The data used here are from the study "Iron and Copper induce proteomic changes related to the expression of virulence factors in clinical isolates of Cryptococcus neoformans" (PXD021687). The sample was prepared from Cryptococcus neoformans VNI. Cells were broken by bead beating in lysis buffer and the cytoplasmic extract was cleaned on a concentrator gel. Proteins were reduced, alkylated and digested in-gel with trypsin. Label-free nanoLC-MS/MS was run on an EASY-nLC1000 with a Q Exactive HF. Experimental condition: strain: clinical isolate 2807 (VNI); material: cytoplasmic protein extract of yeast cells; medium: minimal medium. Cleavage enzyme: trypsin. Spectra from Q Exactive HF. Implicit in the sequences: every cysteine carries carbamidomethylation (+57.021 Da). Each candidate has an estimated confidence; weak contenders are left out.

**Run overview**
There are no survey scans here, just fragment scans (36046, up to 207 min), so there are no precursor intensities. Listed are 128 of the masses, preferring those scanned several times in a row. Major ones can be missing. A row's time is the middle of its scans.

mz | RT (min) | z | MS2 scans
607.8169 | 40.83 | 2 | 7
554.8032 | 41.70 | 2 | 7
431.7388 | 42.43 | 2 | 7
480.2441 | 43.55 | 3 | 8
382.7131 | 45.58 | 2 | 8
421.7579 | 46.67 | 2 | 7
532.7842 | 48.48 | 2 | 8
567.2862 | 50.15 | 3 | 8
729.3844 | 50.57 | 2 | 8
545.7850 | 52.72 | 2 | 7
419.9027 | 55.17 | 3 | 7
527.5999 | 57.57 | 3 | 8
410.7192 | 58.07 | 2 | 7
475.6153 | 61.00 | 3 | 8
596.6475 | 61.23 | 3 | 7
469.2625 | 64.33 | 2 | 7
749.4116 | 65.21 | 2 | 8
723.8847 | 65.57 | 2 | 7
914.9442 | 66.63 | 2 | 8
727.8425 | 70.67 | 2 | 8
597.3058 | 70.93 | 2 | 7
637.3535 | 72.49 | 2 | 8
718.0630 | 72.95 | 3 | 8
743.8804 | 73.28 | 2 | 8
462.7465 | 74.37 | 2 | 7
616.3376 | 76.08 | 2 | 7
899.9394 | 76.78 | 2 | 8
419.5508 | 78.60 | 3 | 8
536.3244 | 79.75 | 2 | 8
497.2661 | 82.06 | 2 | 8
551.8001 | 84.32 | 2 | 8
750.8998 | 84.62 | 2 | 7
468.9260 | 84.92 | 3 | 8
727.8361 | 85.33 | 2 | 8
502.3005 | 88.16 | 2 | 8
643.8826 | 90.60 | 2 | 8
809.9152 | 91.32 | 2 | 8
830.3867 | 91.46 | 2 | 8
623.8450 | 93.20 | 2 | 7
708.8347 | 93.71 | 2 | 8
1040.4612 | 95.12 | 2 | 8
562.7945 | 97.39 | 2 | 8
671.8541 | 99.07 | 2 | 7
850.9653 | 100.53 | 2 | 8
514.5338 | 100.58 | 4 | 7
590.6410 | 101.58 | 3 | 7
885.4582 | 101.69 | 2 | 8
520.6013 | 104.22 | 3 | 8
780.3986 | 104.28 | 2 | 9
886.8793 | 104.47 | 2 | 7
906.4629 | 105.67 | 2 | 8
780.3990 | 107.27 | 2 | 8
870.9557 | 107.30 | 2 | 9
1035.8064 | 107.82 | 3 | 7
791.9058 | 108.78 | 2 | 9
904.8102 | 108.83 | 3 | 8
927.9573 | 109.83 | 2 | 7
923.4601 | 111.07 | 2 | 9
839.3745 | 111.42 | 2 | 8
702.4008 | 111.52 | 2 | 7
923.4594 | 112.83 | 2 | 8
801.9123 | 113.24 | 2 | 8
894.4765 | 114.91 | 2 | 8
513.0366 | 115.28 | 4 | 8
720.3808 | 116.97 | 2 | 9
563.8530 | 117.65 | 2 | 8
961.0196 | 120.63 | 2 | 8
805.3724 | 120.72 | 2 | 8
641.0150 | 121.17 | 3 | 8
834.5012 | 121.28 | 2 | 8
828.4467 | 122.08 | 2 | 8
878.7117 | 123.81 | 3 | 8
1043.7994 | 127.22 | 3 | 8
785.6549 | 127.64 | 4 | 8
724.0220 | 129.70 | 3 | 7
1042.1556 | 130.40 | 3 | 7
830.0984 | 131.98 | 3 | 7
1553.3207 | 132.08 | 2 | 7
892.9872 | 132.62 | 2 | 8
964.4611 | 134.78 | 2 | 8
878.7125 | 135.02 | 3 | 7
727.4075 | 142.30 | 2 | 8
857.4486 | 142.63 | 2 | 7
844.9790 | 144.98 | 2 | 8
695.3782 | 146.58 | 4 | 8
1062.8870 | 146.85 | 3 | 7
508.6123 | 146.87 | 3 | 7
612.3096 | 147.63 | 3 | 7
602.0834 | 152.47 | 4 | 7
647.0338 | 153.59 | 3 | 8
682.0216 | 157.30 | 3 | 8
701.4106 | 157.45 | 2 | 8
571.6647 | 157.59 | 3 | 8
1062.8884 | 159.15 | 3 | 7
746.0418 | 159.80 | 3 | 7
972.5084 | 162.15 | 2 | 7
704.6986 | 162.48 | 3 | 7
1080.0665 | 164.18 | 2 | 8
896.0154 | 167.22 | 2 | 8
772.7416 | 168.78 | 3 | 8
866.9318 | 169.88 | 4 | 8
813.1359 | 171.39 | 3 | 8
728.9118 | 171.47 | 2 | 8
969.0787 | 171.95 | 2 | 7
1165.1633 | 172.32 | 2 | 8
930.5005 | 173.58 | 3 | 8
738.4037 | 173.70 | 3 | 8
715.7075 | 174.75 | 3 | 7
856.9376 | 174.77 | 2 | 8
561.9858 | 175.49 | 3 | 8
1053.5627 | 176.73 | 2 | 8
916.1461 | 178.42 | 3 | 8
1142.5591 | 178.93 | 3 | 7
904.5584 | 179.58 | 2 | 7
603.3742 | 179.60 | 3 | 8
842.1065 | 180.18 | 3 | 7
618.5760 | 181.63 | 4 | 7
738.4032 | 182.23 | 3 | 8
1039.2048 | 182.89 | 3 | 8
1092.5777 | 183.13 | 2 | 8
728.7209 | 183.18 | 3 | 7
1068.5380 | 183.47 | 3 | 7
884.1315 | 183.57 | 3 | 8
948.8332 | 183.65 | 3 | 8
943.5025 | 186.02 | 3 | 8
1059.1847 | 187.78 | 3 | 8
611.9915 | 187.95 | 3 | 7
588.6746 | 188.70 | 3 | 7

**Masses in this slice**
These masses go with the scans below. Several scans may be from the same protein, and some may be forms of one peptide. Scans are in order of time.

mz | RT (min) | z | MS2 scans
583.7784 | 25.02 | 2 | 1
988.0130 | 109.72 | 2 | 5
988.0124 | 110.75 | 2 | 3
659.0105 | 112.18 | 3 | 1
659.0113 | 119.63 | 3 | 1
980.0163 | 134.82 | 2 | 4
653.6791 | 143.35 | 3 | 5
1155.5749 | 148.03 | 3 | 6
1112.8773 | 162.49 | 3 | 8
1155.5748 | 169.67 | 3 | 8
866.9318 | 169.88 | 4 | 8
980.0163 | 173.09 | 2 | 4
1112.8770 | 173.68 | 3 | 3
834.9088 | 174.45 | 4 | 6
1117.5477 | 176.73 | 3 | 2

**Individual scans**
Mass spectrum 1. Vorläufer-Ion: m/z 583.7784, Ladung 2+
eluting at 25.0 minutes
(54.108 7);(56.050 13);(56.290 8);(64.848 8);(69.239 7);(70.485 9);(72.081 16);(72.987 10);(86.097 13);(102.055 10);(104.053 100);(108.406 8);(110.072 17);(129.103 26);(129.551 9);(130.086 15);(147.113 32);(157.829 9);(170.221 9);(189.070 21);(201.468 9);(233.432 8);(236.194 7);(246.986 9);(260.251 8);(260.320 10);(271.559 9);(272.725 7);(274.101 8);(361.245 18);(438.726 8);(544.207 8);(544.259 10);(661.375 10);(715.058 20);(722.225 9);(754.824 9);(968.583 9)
Top candidate: MGSETYHTLK - moderate
Matched peaks:
| m/z | ion |
|---|---|
| 86.097 | imm. L/I |
| 102.055 | imm. E |
| 104.053 | imm. M |
| 110.072 | imm. H |
| 129.103 | y1-H2O |
| 130.086 | y1-NH3 |
| 147.113 | y1 |
| 189.070 | b2 |
| 274.101 | internal GSE |
| 361.245 | y3 |
| 661.375 | y5 |

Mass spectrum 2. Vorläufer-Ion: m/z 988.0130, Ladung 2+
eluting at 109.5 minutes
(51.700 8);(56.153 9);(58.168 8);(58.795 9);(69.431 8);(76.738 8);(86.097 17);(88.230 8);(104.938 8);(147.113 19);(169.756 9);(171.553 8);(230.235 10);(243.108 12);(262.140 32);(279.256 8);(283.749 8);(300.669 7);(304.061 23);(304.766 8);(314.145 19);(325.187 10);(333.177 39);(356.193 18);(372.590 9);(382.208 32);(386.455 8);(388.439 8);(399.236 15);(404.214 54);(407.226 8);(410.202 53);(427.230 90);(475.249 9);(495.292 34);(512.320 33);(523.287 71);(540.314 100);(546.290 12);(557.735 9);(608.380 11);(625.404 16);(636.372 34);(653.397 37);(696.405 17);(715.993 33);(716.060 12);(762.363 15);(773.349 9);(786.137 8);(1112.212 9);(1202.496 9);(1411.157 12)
Top candidate: LGANAILGVSM[Oxidation]AVSEAAAADK - very high
Matched peaks:
| m/z | ion |
|---|---|
| 86.097 | imm. L/I |
| 147.113 | y1 |
| 243.108 | internal GAN |
| 262.140 | y2 |
| 314.145 | internal GANA |
| 333.177 | y3 |
| 356.193 | b4 |
| 399.236 | a5 |
| 404.214 | y4 |
| 410.202 | b5-NH3 |
| 427.230 | b5 |
| 475.249 | y5 |
| 512.320 | a6 |
| 523.287 | b6-NH3 |
| 540.314 | b6 |
| 546.290 | y6 |
| 625.404 | a7 |
| 636.372 | b7-NH3 |
| 653.397 | b7 |
| 762.363 | y8 |

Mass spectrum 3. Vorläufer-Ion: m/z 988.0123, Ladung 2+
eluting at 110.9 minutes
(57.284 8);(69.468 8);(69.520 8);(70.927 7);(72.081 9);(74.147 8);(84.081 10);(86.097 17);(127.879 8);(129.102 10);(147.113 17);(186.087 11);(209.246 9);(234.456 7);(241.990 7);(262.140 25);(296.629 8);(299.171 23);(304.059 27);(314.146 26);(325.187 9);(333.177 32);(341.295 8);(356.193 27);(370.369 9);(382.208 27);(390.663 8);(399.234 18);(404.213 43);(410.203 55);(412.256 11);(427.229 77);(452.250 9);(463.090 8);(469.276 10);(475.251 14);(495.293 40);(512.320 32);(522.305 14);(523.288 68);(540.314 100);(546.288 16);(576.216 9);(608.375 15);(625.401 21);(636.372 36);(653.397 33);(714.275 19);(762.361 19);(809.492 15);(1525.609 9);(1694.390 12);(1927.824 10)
The same precursor as scan 2. Shared peaks include scan 2's b7, y1, y2, y3, y4, y5, y6 and y8.
Top candidate: LGANAILGVSM[Oxidation]AVSEAAAADK - very high
Matched peaks:
| m/z | ion |
|---|---|
| 72.081 | imm. V |
| 84.081 | imm. K-NH3 |
| 86.097 | imm. L/I |
| 129.102 | y1-H2O |
| 147.113 | y1 |
| 186.087 | internal AN |
| 262.140 | y2 |
| 299.171 | internal NAI |
| 314.146 | internal GANA |
| 333.177 | y3 |
| 356.193 | b4 |
| 399.234 | a5 |
| 404.213 | y4 |
| 410.203 | b5-NH3 |
| 412.256 | internal NAIL |
| 427.229 | b5 |
| 475.251 | y5 |
| 512.320 | a6 |
| 522.305 | b6-H2O |
| 523.288 | b6-NH3 |
| 540.314 | b6 |
| 546.288 | y6 |
| 625.401 | a7 |
| 636.372 | b7-NH3 |
| 653.397 | b7 |
| 762.361 | y8 |
| 809.492 | b9 |

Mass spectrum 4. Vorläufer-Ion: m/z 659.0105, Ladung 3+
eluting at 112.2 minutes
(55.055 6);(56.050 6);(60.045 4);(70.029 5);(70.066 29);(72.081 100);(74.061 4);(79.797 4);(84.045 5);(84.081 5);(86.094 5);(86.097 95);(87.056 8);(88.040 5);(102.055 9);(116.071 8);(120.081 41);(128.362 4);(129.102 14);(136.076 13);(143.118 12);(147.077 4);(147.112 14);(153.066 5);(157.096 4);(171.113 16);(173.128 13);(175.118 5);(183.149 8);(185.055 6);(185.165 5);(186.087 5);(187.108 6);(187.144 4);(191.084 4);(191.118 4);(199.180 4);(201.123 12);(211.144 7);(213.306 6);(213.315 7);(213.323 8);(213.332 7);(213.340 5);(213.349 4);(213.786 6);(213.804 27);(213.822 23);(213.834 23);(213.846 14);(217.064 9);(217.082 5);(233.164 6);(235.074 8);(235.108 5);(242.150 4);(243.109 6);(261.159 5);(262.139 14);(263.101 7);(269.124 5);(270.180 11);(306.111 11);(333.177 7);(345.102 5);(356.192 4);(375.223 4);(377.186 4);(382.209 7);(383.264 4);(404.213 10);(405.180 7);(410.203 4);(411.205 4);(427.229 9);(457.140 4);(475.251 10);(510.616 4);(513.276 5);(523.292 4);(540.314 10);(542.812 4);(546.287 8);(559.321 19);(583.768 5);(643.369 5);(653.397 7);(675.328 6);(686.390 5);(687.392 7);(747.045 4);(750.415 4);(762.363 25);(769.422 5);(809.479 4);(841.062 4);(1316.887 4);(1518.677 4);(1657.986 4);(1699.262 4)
Same neutral mass as scan 3, at another charge. Recurring here: scan 3's b9, y1, y2, y3, y4, y5, y6 and y8.
Top candidate: LGANAILGVSM[Oxidation]AVSEAAAADK - very high
Matched peaks:
| m/z | ion |
|---|---|
| 60.045 | imm. S |
| 72.081 | imm. V |
| 74.061 | y1 2+ |
| 84.045 | imm. E-H2O |
| 84.081 | imm. K-NH3 |
| 86.097 | imm. L/I |
| 87.056 | imm. N |
| 88.040 | imm. D |
| 102.055 | imm. E |
| 129.102 | y1-H2O |
| 143.118 | a2 |
| 147.112 | y1 |
| 171.113 | b2 |
| 242.150 | b3 |
| 243.109 | internal GAN |
| 262.139 | y2 |
| 270.180 | internal LGV |
| 306.111 | internal SM[Oxidation]A |
| 333.177 | y3 |
| 356.192 | b4 |
| 383.264 | internal ILGV |
| 404.213 | y4 |
| 405.180 | internal VSM[Oxidation]A |
| 410.203 | b5-NH3 |
| 427.229 | b5 |
| 475.251 | y5 |
| 523.292 | b6-NH3 |
| 540.314 | b6 |
| 546.287 | y6 |
| 583.768 | y12 2+ |
| 653.397 | b7 |
| 675.328 | y7 |
| 762.363 | y8 |
| 809.479 | b9 |

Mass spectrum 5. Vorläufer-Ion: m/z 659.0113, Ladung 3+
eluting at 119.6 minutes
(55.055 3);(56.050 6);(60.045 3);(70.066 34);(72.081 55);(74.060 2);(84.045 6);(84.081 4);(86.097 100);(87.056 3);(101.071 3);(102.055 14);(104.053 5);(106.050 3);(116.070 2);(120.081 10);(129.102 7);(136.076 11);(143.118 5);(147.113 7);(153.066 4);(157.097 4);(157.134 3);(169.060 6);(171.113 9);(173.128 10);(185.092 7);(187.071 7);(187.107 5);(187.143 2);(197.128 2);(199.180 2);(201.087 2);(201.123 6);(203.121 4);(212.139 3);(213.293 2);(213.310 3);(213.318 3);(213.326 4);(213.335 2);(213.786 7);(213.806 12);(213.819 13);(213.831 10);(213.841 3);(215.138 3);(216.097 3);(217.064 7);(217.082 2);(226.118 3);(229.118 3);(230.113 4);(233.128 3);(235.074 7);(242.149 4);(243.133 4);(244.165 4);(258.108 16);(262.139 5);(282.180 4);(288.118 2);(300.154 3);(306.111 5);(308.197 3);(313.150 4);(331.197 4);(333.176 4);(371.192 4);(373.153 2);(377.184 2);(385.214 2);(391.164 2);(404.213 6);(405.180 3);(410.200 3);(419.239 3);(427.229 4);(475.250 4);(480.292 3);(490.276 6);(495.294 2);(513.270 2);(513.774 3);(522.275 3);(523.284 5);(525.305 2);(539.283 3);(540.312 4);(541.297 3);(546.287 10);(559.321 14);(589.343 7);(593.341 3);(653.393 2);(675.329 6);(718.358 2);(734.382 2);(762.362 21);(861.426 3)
Same neutral mass as scan 2, at another charge, but 10 min later. Recurring here: that scan's b7, y1, y2, y3, y4, y5, y6 and y8.
Top candidate: LGANAILGVSM[Oxidation]AVSEAAAADK - very high
Matched peaks:
| m/z | ion |
|---|---|
| 60.045 | imm. S |
| 72.081 | imm. V |
| 74.060 | y1 2+ |
| 84.045 | imm. E-H2O |
| 84.081 | imm. K-NH3 |
| 86.097 | imm. L/I |
| 87.056 | imm. N |
| 102.055 | imm. E |
| 104.053 | imm. M |
| 129.102 | y1-H2O |
| 143.118 | a2 |
| 147.113 | y1 |
| 157.097 | internal GV |
| 171.113 | b2 |
| 187.071 | internal AD |
| 187.107 | internal VS |
| 201.087 | internal EA |
| 217.064 | internal SM[Oxidation]-H2O |
| 217.082 | internal SE |
| 235.074 | internal SM[Oxidation] |
| 242.149 | b3 |
| 258.108 | internal AAD |
| 262.139 | y2 |
| 288.118 | internal SEA |
| 306.111 | internal SM[Oxidation]A |
| 333.176 | y3 |
| 391.164 | internal GVSM[Oxidation] |
| 404.213 | y4 |
| 405.180 | internal VSM[Oxidation]A |
| 410.200 | b5-NH3 |
| 427.229 | b5 |
| 475.250 | y5 |
| 523.284 | b6-NH3 |
| 540.312 | b6 |
| 546.287 | y6 |
| 653.393 | b7 |
| 675.329 | y7 |
| 718.358 | y15 2+ |
| 762.362 | y8 |
| 861.426 | y9 |

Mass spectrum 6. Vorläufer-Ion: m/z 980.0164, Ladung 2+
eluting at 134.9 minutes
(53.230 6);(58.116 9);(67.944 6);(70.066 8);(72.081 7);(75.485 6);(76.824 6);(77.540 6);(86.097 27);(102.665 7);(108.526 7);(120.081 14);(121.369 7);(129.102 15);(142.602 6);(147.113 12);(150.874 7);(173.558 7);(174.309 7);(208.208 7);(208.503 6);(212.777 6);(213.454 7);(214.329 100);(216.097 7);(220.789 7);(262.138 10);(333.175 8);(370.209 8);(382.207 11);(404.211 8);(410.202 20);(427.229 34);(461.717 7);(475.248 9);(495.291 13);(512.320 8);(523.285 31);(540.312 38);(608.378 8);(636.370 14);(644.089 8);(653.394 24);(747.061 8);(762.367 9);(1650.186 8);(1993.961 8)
Compared with scan 4, this peptide measures about 15.99 Da lighter. Shared peaks include that scan's b6, b7, y1, y2, y3, y4, y5 and y8.
Top candidate: LGANAILGVSMAVSEAAAADK - high
Matched peaks:
| m/z | ion |
|---|---|
| 72.081 | imm. V |
| 86.097 | imm. L/I |
| 129.102 | y1-H2O |
| 147.113 | y1 |
| 262.138 | y2 |
| 333.175 | y3 |
| 370.209 | internal ANAI |
| 404.211 | y4 |
| 410.202 | b5-NH3 |
| 427.229 | b5 |
| 475.248 | y5 |
| 512.320 | a6 |
| 523.285 | b6-NH3 |
| 540.312 | b6 |
| 636.370 | b7-NH3 |
| 653.394 | b7 |
| 762.367 | y8 |

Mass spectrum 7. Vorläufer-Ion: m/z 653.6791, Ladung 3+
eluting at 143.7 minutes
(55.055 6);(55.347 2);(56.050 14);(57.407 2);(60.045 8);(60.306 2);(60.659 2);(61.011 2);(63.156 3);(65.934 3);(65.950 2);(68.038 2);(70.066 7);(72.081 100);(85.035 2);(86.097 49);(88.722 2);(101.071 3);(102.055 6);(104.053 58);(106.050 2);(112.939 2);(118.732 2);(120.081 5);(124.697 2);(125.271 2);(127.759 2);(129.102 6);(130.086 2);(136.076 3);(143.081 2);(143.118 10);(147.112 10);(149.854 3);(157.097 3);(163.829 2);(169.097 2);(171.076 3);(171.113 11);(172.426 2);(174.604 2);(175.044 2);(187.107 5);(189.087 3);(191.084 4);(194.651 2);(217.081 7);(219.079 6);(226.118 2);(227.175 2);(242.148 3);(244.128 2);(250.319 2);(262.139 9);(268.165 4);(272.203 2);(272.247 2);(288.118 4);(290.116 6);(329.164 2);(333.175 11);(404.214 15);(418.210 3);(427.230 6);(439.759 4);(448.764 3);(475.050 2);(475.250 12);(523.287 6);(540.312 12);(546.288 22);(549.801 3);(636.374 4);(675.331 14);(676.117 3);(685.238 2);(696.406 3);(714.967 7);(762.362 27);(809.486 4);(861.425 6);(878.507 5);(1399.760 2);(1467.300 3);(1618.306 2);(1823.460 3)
Same neutral mass as scan 6, at another charge, but 9 min later. Shared peaks include that scan's b5, b6, y1, y2, y3, y4, y5 and y8.
Top candidate: LGANAILGVSMAVSEAAAADK - very high
Matched peaks:
| m/z | ion |
|---|---|
| 60.045 | imm. S |
| 72.081 | imm. V |
| 86.097 | imm. L/I |
| 102.055 | imm. E |
| 104.053 | imm. M |
| 129.102 | y1-H2O |
| 130.086 | y1-NH3 |
| 143.081 | internal AA |
| 143.118 | a2 |
| 147.112 | y1 |
| 157.097 | internal GV |
| 169.097 | internal VS-H2O |
| 171.113 | b2 |
| 187.107 | internal VS |
| 189.087 | internal SE-CO |
| 191.084 | internal SM-CO |
| 217.081 | internal SE |
| 219.079 | internal SM |
| 227.175 | internal IL |
| 242.148 | b3 |
| 244.128 | y2-H2O |
| 262.139 | y2 |
| 288.118 | internal SEA |
| 290.116 | internal SMA |
| 329.164 | y7-H2O 2+ |
| 333.175 | y3 |
| 404.214 | y4 |
| 427.230 | b5 |
| 475.250 | y5 |
| 523.287 | b6-NH3 |
| 540.312 | b6 |
| 546.288 | y6 |
| 636.374 | b7-NH3 |
| 675.331 | y7 |
| 762.362 | y8 |
| 809.486 | b9 |
| 861.425 | y9 |
| 878.507 | b10-H2O |

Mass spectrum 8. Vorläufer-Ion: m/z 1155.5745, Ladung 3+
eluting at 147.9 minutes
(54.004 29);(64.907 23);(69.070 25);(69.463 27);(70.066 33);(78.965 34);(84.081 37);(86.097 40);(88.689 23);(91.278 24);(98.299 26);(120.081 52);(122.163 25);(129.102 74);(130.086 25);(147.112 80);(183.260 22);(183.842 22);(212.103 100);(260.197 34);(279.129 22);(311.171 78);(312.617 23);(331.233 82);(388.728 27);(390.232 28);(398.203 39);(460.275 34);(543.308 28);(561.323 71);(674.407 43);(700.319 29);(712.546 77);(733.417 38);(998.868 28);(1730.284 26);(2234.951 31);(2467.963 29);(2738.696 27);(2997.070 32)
Top candidate: KYGIDAANVGDEGGFAPNVSGAEESLELLTEAIK - low
Matched peaks:
| m/z | ion |
|---|---|
| 70.066 | imm. P |
| 84.081 | imm. K-NH3 |
| 86.097 | imm. L/I |
| 120.081 | imm. F |
| 129.102 | y1-H2O |
| 130.086 | y1-NH3 |
| 147.112 | y1 |
| 260.197 | y2 |
| 311.171 | internal PNV |
| 331.233 | y3 |
| 398.203 | internal PNVS |
| 460.275 | y4 |
| 543.308 | y5-H2O |
| 561.323 | y5 |
| 674.407 | y6 |

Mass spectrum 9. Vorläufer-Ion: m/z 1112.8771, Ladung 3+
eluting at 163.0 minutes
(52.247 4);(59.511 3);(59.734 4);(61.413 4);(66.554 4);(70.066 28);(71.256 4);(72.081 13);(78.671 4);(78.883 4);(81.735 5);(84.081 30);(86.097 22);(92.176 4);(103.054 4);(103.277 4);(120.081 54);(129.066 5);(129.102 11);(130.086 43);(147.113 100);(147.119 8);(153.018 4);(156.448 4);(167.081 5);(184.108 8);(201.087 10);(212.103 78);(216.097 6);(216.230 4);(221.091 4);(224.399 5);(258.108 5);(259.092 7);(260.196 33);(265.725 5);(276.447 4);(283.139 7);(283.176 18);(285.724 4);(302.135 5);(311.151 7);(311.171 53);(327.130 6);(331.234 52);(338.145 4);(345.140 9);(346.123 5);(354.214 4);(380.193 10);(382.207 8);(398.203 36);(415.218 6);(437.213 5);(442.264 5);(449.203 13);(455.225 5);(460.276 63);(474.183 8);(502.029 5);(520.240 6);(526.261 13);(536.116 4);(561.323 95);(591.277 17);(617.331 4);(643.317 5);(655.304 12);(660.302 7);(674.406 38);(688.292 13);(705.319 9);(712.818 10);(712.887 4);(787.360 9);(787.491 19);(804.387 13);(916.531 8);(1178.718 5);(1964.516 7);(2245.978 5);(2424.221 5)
Top candidate: YGIDAANVGDEGGFAPNVSGAEESLELLTEAIK - high
Matched peaks:
| m/z | ion |
|---|---|
| 70.066 | imm. P |
| 72.081 | imm. V |
| 84.081 | imm. K-NH3 |
| 86.097 | imm. L/I |
| 120.081 | imm. F |
| 129.066 | internal GA |
| 129.102 | y1-H2O |
| 130.086 | y1-NH3 |
| 147.113 | y1 |
| 184.108 | internal PN-CO |
| 201.087 | internal AE |
| 212.103 | internal PN |
| 216.097 | internal SGA |
| 221.091 | b2 |
| 258.108 | internal DAA |
| 259.092 | internal EE |
| 260.196 | y2 |
| 283.139 | internal APN |
| 302.135 | internal TEA |
| 311.171 | internal PNV |
| 331.234 | y3 |
| 345.140 | internal SGAE |
| 346.123 | internal EES |
| 382.207 | internal APNV |
| 398.203 | internal PNVS |
| 415.218 | internal LTEA |
| 442.264 | y4-H2O |
| 449.203 | b4 |
| 455.225 | internal PNVSG |
| 460.276 | y4 |
| 520.240 | b5 |
| 526.261 | internal PNVSGA |
| 561.323 | y5 |
| 591.277 | b6 |
| 674.406 | y6 |
| 688.292 | b7-NH3 |
| 705.319 | b7 |
| 787.360 | b8-NH3 |
| 787.491 | y7 |
| 804.387 | b8 |
| 916.531 | y8 |

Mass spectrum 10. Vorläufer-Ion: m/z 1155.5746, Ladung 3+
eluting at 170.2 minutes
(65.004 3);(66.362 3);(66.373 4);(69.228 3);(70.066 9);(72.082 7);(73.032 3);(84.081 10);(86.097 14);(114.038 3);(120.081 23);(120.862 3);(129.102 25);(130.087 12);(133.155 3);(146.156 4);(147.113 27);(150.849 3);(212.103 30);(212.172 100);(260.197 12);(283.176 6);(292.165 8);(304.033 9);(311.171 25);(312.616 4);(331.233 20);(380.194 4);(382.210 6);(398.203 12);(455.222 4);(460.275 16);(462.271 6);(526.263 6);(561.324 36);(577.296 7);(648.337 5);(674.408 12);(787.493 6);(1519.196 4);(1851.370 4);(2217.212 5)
Compared with scan 9, the neutral mass is about 128.09 Da heavier. Shared peaks include that scan's y1, y2, y3, y4, y5, y6 and y7. Moved by the same mass: that scan's b4 to 577.296 (b5 here), b5 to 648.337 (b6 here).
Top candidate: KYGIDAANVGDEGGFAPNVSGAEESLELLTEAIK - high
Matched peaks:
| m/z | ion |
|---|---|
| 70.066 | imm. P |
| 72.082 | imm. V |
| 84.081 | imm. K-NH3 |
| 86.097 | imm. L/I |
| 120.081 | imm. F |
| 129.102 | y1-H2O |
| 130.087 | y1-NH3 |
| 147.113 | y1 |
| 212.103 | internal PN |
| 260.197 | y2 |
| 292.165 | b2 |
| 311.171 | internal PNV |
| 331.233 | y3 |
| 382.210 | internal APNV |
| 398.203 | internal PNVS |
| 455.222 | internal PNVSG |
| 460.275 | y4 |
| 462.271 | b4 |
| 526.263 | internal PNVSGA |
| 561.324 | y5 |
| 577.296 | b5 |
| 648.337 | b6 |
| 674.408 | y6 |
| 787.493 | y7 |

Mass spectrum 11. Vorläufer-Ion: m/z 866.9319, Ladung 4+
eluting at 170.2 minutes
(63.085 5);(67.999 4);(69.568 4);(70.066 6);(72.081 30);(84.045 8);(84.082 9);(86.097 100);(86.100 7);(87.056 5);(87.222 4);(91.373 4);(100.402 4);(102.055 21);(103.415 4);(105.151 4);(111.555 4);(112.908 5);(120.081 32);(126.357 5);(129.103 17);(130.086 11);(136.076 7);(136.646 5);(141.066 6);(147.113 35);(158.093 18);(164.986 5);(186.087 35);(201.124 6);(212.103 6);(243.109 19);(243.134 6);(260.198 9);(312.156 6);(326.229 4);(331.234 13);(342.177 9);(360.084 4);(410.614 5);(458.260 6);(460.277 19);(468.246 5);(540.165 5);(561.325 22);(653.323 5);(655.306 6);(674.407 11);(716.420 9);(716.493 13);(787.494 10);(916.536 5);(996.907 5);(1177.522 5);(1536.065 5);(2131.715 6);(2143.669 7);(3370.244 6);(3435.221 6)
Same neutral mass as scan 10, at another charge and at about the same time. Recurring here: scan 10's y1, y2, y3, y4, y5, y6 and y7.
Top candidate: KYGIDAANVGDEGGFAPNVSGAEESLELLTEAIK - low
Matched peaks:
| m/z | ion |
|---|---|
| 70.066 | imm. P |
| 72.081 | imm. V |
| 84.045 | imm. E-H2O |
| 84.082 | imm. K-NH3 |
| 86.097 | imm. L/I |
| 87.056 | imm. N |
| 102.055 | imm. E |
| 120.081 | imm. F |
| 129.103 | y1-H2O |
| 130.086 | y1-NH3 |
| 136.076 | imm. Y |
| 147.113 | y1 |
| 158.093 | internal AN-CO |
| 186.087 | internal AN |
| 201.124 | internal SL |
| 212.103 | internal PN |
| 243.134 | internal LE |
| 260.198 | y2 |
| 331.234 | y3 |
| 342.177 | internal ANVG |
| 460.277 | y4 |
| 561.325 | y5 |
| 674.407 | y6 |
| 787.494 | y7 |
| 916.536 | y8 |

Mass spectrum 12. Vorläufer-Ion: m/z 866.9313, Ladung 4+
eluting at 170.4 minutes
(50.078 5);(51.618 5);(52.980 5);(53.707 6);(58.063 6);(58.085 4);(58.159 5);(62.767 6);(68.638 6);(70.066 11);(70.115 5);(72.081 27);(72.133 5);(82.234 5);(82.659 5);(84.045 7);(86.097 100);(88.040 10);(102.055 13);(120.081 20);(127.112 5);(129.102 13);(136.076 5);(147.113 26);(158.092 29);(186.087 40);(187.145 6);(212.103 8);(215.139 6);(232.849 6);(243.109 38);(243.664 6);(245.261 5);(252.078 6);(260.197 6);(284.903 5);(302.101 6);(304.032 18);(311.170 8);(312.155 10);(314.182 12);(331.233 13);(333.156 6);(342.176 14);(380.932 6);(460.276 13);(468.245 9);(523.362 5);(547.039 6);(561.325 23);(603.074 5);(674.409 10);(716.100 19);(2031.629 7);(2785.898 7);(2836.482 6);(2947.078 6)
Same neutral mass as scan 10, in a different charge state and at about the same time. Recurring here: scan 10's y1, y2, y3, y4, y5 and y6.
Top candidate: KYGIDAANVGDEGGFAPNVSGAEESLELLTEAIK - low
Matched peaks:
| m/z | ion |
|---|---|
| 70.066 | imm. P |
| 72.081 | imm. V |
| 84.045 | imm. E-H2O |
| 86.097 | imm. L/I |
| 88.040 | imm. D |
| 102.055 | imm. E |
| 120.081 | imm. F |
| 129.102 | y1-H2O |
| 136.076 | imm. Y |
| 147.113 | y1 |
| 260.197 | y2 |
| 302.101 | internal GDE |
| 311.170 | internal PNV |
| 331.233 | y3 |
| 333.156 | internal GGFA |
| 342.176 | internal ANVG |
| 460.276 | y4 |
| 561.325 | y5 |
| 674.409 | y6 |

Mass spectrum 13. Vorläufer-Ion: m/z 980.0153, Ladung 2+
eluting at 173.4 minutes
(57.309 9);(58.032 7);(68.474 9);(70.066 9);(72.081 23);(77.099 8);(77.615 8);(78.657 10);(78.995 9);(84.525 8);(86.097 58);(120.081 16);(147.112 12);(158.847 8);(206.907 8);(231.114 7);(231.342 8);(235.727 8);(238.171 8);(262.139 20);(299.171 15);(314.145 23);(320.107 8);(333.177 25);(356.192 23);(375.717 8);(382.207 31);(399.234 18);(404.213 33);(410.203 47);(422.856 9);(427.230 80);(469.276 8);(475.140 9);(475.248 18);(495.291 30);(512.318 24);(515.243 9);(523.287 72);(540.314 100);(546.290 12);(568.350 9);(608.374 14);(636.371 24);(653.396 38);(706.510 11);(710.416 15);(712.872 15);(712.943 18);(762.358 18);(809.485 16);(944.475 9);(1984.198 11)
Same neutral mass as scan 7, at another charge, but 30 min later. Shared peaks include that scan's b9, y1, y2, y3, y4, y5, y6 and y8.
Top candidate: LGANAILGVSMAVSEAAAADK - very high
Matched peaks:
| m/z | ion |
|---|---|
| 72.081 | imm. V |
| 86.097 | imm. L/I |
| 147.112 | y1 |
| 262.139 | y2 |
| 299.171 | internal NAI |
| 314.145 | internal GANA |
| 333.177 | y3 |
| 356.192 | b4 |
| 399.234 | a5 |
| 404.213 | y4 |
| 410.203 | b5-NH3 |
| 427.230 | b5 |
| 475.248 | y5 |
| 512.318 | a6 |
| 523.287 | b6-NH3 |
| 540.314 | b6 |
| 546.290 | y6 |
| 636.371 | b7-NH3 |
| 653.396 | b7 |
| 710.416 | b8 |
| 762.358 | y8 |
| 809.485 | b9 |

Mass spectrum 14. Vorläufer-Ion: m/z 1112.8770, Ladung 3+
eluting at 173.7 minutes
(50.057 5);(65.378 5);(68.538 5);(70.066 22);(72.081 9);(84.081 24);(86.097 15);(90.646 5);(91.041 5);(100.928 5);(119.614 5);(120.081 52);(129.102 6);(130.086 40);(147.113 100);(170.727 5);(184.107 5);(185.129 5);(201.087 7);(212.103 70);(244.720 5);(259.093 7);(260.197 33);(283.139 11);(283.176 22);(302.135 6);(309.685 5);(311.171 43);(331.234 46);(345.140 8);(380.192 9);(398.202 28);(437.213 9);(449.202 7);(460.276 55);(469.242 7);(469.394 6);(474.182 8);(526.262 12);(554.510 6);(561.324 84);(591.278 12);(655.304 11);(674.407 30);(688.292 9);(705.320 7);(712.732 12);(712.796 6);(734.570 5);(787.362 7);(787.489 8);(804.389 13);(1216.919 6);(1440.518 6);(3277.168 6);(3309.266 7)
The same precursor as scan 9, but 11 min later. The peaks in common include that scan's b8, y1, y2, y3, y4, y5, y6 and y7.
Top candidate: YGIDAANVGDEGGFAPNVSGAEESLELLTEAIK - high
Matched peaks:
| m/z | ion |
|---|---|
| 70.066 | imm. P |
| 72.081 | imm. V |
| 84.081 | imm. K-NH3 |
| 86.097 | imm. L/I |
| 120.081 | imm. F |
| 129.102 | y1-H2O |
| 130.086 | y1-NH3 |
| 147.113 | y1 |
| 184.107 | internal PN-CO |
| 185.129 | internal AI |
| 201.087 | internal AE |
| 212.103 | internal PN |
| 259.093 | internal EE |
| 260.197 | y2 |
| 283.139 | internal APN |
| 302.135 | internal TEA |
| 311.171 | internal PNV |
| 331.234 | y3 |
| 345.140 | internal SGAE |
| 398.202 | internal PNVS |
| 449.202 | b4 |
| 460.276 | y4 |
| 526.262 | internal PNVSGA |
| 561.324 | y5 |
| 591.278 | b6 |
| 674.407 | y6 |
| 688.292 | b7-NH3 |
| 705.320 | b7 |
| 787.362 | b8-NH3 |
| 787.489 | y7 |
| 804.389 | b8 |

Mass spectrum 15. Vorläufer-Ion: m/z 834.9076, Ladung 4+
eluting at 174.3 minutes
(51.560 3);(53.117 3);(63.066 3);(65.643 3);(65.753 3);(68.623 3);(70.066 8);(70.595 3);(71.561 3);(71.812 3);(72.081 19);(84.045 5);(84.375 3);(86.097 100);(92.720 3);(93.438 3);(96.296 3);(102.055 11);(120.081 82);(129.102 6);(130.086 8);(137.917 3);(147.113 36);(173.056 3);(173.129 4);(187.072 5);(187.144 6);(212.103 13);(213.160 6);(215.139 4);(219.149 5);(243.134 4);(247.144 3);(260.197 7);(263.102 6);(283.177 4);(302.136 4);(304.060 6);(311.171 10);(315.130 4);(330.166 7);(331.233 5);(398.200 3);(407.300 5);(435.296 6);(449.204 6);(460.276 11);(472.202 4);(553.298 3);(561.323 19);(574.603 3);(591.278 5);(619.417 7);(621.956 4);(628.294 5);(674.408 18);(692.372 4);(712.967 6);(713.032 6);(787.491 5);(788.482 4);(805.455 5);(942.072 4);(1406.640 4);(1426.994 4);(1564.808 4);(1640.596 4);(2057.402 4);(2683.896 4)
Same neutral mass as scan 14, at another charge. Recurring here: scan 14's b6, y1, y2, y3, y4, y5, y6 and y7.
Top candidate: YGIDAANVGDEGGFAPNVSGAEESLELLTEAIK - high
Matched peaks:
| m/z | ion |
|---|---|
| 70.066 | imm. P |
| 72.081 | imm. V |
| 84.045 | imm. E-H2O |
| 86.097 | imm. L/I |
| 102.055 | imm. E |
| 120.081 | imm. F |
| 129.102 | y1-H2O |
| 130.086 | y1-NH3 |
| 147.113 | y1 |
| 173.056 | internal GD |
| 187.072 | internal DA |
| 187.144 | internal LT-CO |
| 212.103 | internal PN |
| 215.139 | internal LT |
| 243.134 | internal LE |
| 260.197 | y2 |
| 302.136 | internal TEA |
| 311.171 | internal PNV |
| 330.166 | internal ESL |
| 331.233 | y3 |
| 398.200 | internal PNVS |
| 449.204 | b4 |
| 460.276 | y4 |
| 561.323 | y5 |
| 591.278 | b6 |
| 674.408 | y6 |
| 787.491 | y7 |

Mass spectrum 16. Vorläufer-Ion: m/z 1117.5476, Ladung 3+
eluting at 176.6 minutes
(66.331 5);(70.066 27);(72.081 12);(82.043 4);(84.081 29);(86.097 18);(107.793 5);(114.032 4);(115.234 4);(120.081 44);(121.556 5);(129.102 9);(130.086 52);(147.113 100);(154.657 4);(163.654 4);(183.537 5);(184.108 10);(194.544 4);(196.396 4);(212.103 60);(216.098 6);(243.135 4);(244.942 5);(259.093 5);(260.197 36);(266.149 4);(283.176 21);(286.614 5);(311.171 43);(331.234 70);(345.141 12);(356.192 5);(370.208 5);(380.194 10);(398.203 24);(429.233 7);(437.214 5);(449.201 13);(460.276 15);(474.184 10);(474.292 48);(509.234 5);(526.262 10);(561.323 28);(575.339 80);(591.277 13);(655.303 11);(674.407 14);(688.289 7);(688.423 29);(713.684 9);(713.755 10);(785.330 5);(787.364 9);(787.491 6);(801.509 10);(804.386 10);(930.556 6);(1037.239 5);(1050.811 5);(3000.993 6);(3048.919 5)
Top candidate: YGIDAANVGDEGGFAPNVSGAEESLELLTE[Methyl]AIK - very low or YGIDAANVGDEGGFAPNVSGAEESLE[Methyl]LLTEAIK - very low
Matched peaks (first sequence):
| m/z | ion |
|---|---|
| 70.066 | imm. P |
| 72.081 | imm. V |
| 84.081 | imm. K-NH3 |
| 86.097 | imm. L/I |
| 120.081 | imm. F |
| 129.102 | y1-H2O |
| 130.086 | y1-NH3 |
| 147.113 | y1 |
| 184.108 | internal PN-CO |
| 212.103 | internal PN |
| 216.098 | internal SGA |
| 243.135 | internal LE |
| 259.093 | internal EE |
| 260.197 | y2 |
| 311.171 | internal PNV |
| 331.234 | y3 |
| 345.141 | internal SGAE |
| 356.192 | internal AANV |
| 398.203 | internal PNVS |
| 429.233 | internal LTE[Methyl]A |
| 449.201 | b4 |
| 474.292 | y4 |
| 526.262 | internal PNVSGA |
| 575.339 | y5 |
| 591.277 | b6 |
| 688.289 | b7-NH3 |
| 688.423 | y6 |
| 787.364 | b8-NH3 |
| 801.509 | y7 |
| 804.386 | b8 |
| 930.556 | y8 |

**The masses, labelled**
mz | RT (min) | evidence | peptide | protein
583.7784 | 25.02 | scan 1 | MGSETYHTLK (uncertain) | phosphopyruvate hydratase (J9VGV0), if the peptide is right
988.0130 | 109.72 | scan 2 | LGANAILGVSM[Oxidation]AVSEAAAADK | phosphopyruvate hydratase (J9VGV0)
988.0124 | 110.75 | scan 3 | LGANAILGVSM[Oxidation]AVSEAAAADK | phosphopyruvate hydratase (J9VGV0)
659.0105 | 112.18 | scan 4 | LGANAILGVSM[Oxidation]AVSEAAAADK | phosphopyruvate hydratase (J9VGV0)
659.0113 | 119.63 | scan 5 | LGANAILGVSM[Oxidation]AVSEAAAADK | phosphopyruvate hydratase (J9VGV0)
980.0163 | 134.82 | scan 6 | LGANAILGVSMAVSEAAAADK | phosphopyruvate hydratase (J9VGV0)
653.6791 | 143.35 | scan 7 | LGANAILGVSMAVSEAAAADK | phosphopyruvate hydratase (J9VGV0)
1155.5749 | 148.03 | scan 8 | KYGIDAANVGDEGGFAPNVSGAEESLELLTEAIK (uncertain) | phosphopyruvate hydratase (J9VGV0), if the peptide is right
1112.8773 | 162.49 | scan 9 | YGIDAANVGDEGGFAPNVSGAEESLELLTEAIK | phosphopyruvate hydratase (J9VGV0)
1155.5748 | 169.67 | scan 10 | KYGIDAANVGDEGGFAPNVSGAEESLELLTEAIK | phosphopyruvate hydratase (J9VGV0)
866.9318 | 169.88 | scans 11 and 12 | KYGIDAANVGDEGGFAPNVSGAEESLELLTEAIK (uncertain) | phosphopyruvate hydratase (J9VGV0), if the peptide is right
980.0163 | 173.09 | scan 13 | LGANAILGVSMAVSEAAAADK | phosphopyruvate hydratase (J9VGV0)
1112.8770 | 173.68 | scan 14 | YGIDAANVGDEGGFAPNVSGAEESLELLTEAIK | phosphopyruvate hydratase (J9VGV0)
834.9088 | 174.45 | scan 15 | YGIDAANVGDEGGFAPNVSGAEESLELLTEAIK | phosphopyruvate hydratase (J9VGV0)
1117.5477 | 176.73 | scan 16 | YGIDAANVGDEGGFAPNVSGAEESLELLTE[Methyl]AIK (only a guess) | phosphopyruvate hydratase (J9VGV0), if the peptide is right

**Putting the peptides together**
- Scans 2, 3, 4, 5, 6, 7, 9, 10, 13, 14 and 15: 3 peptides of phosphopyruvate hydratase (CNAG_03072, J9VGV0). These scans cover residues 106-126 and 200-233 of its 444 residues. Scans 1, 8, 11, 12 and 16 may belong here too.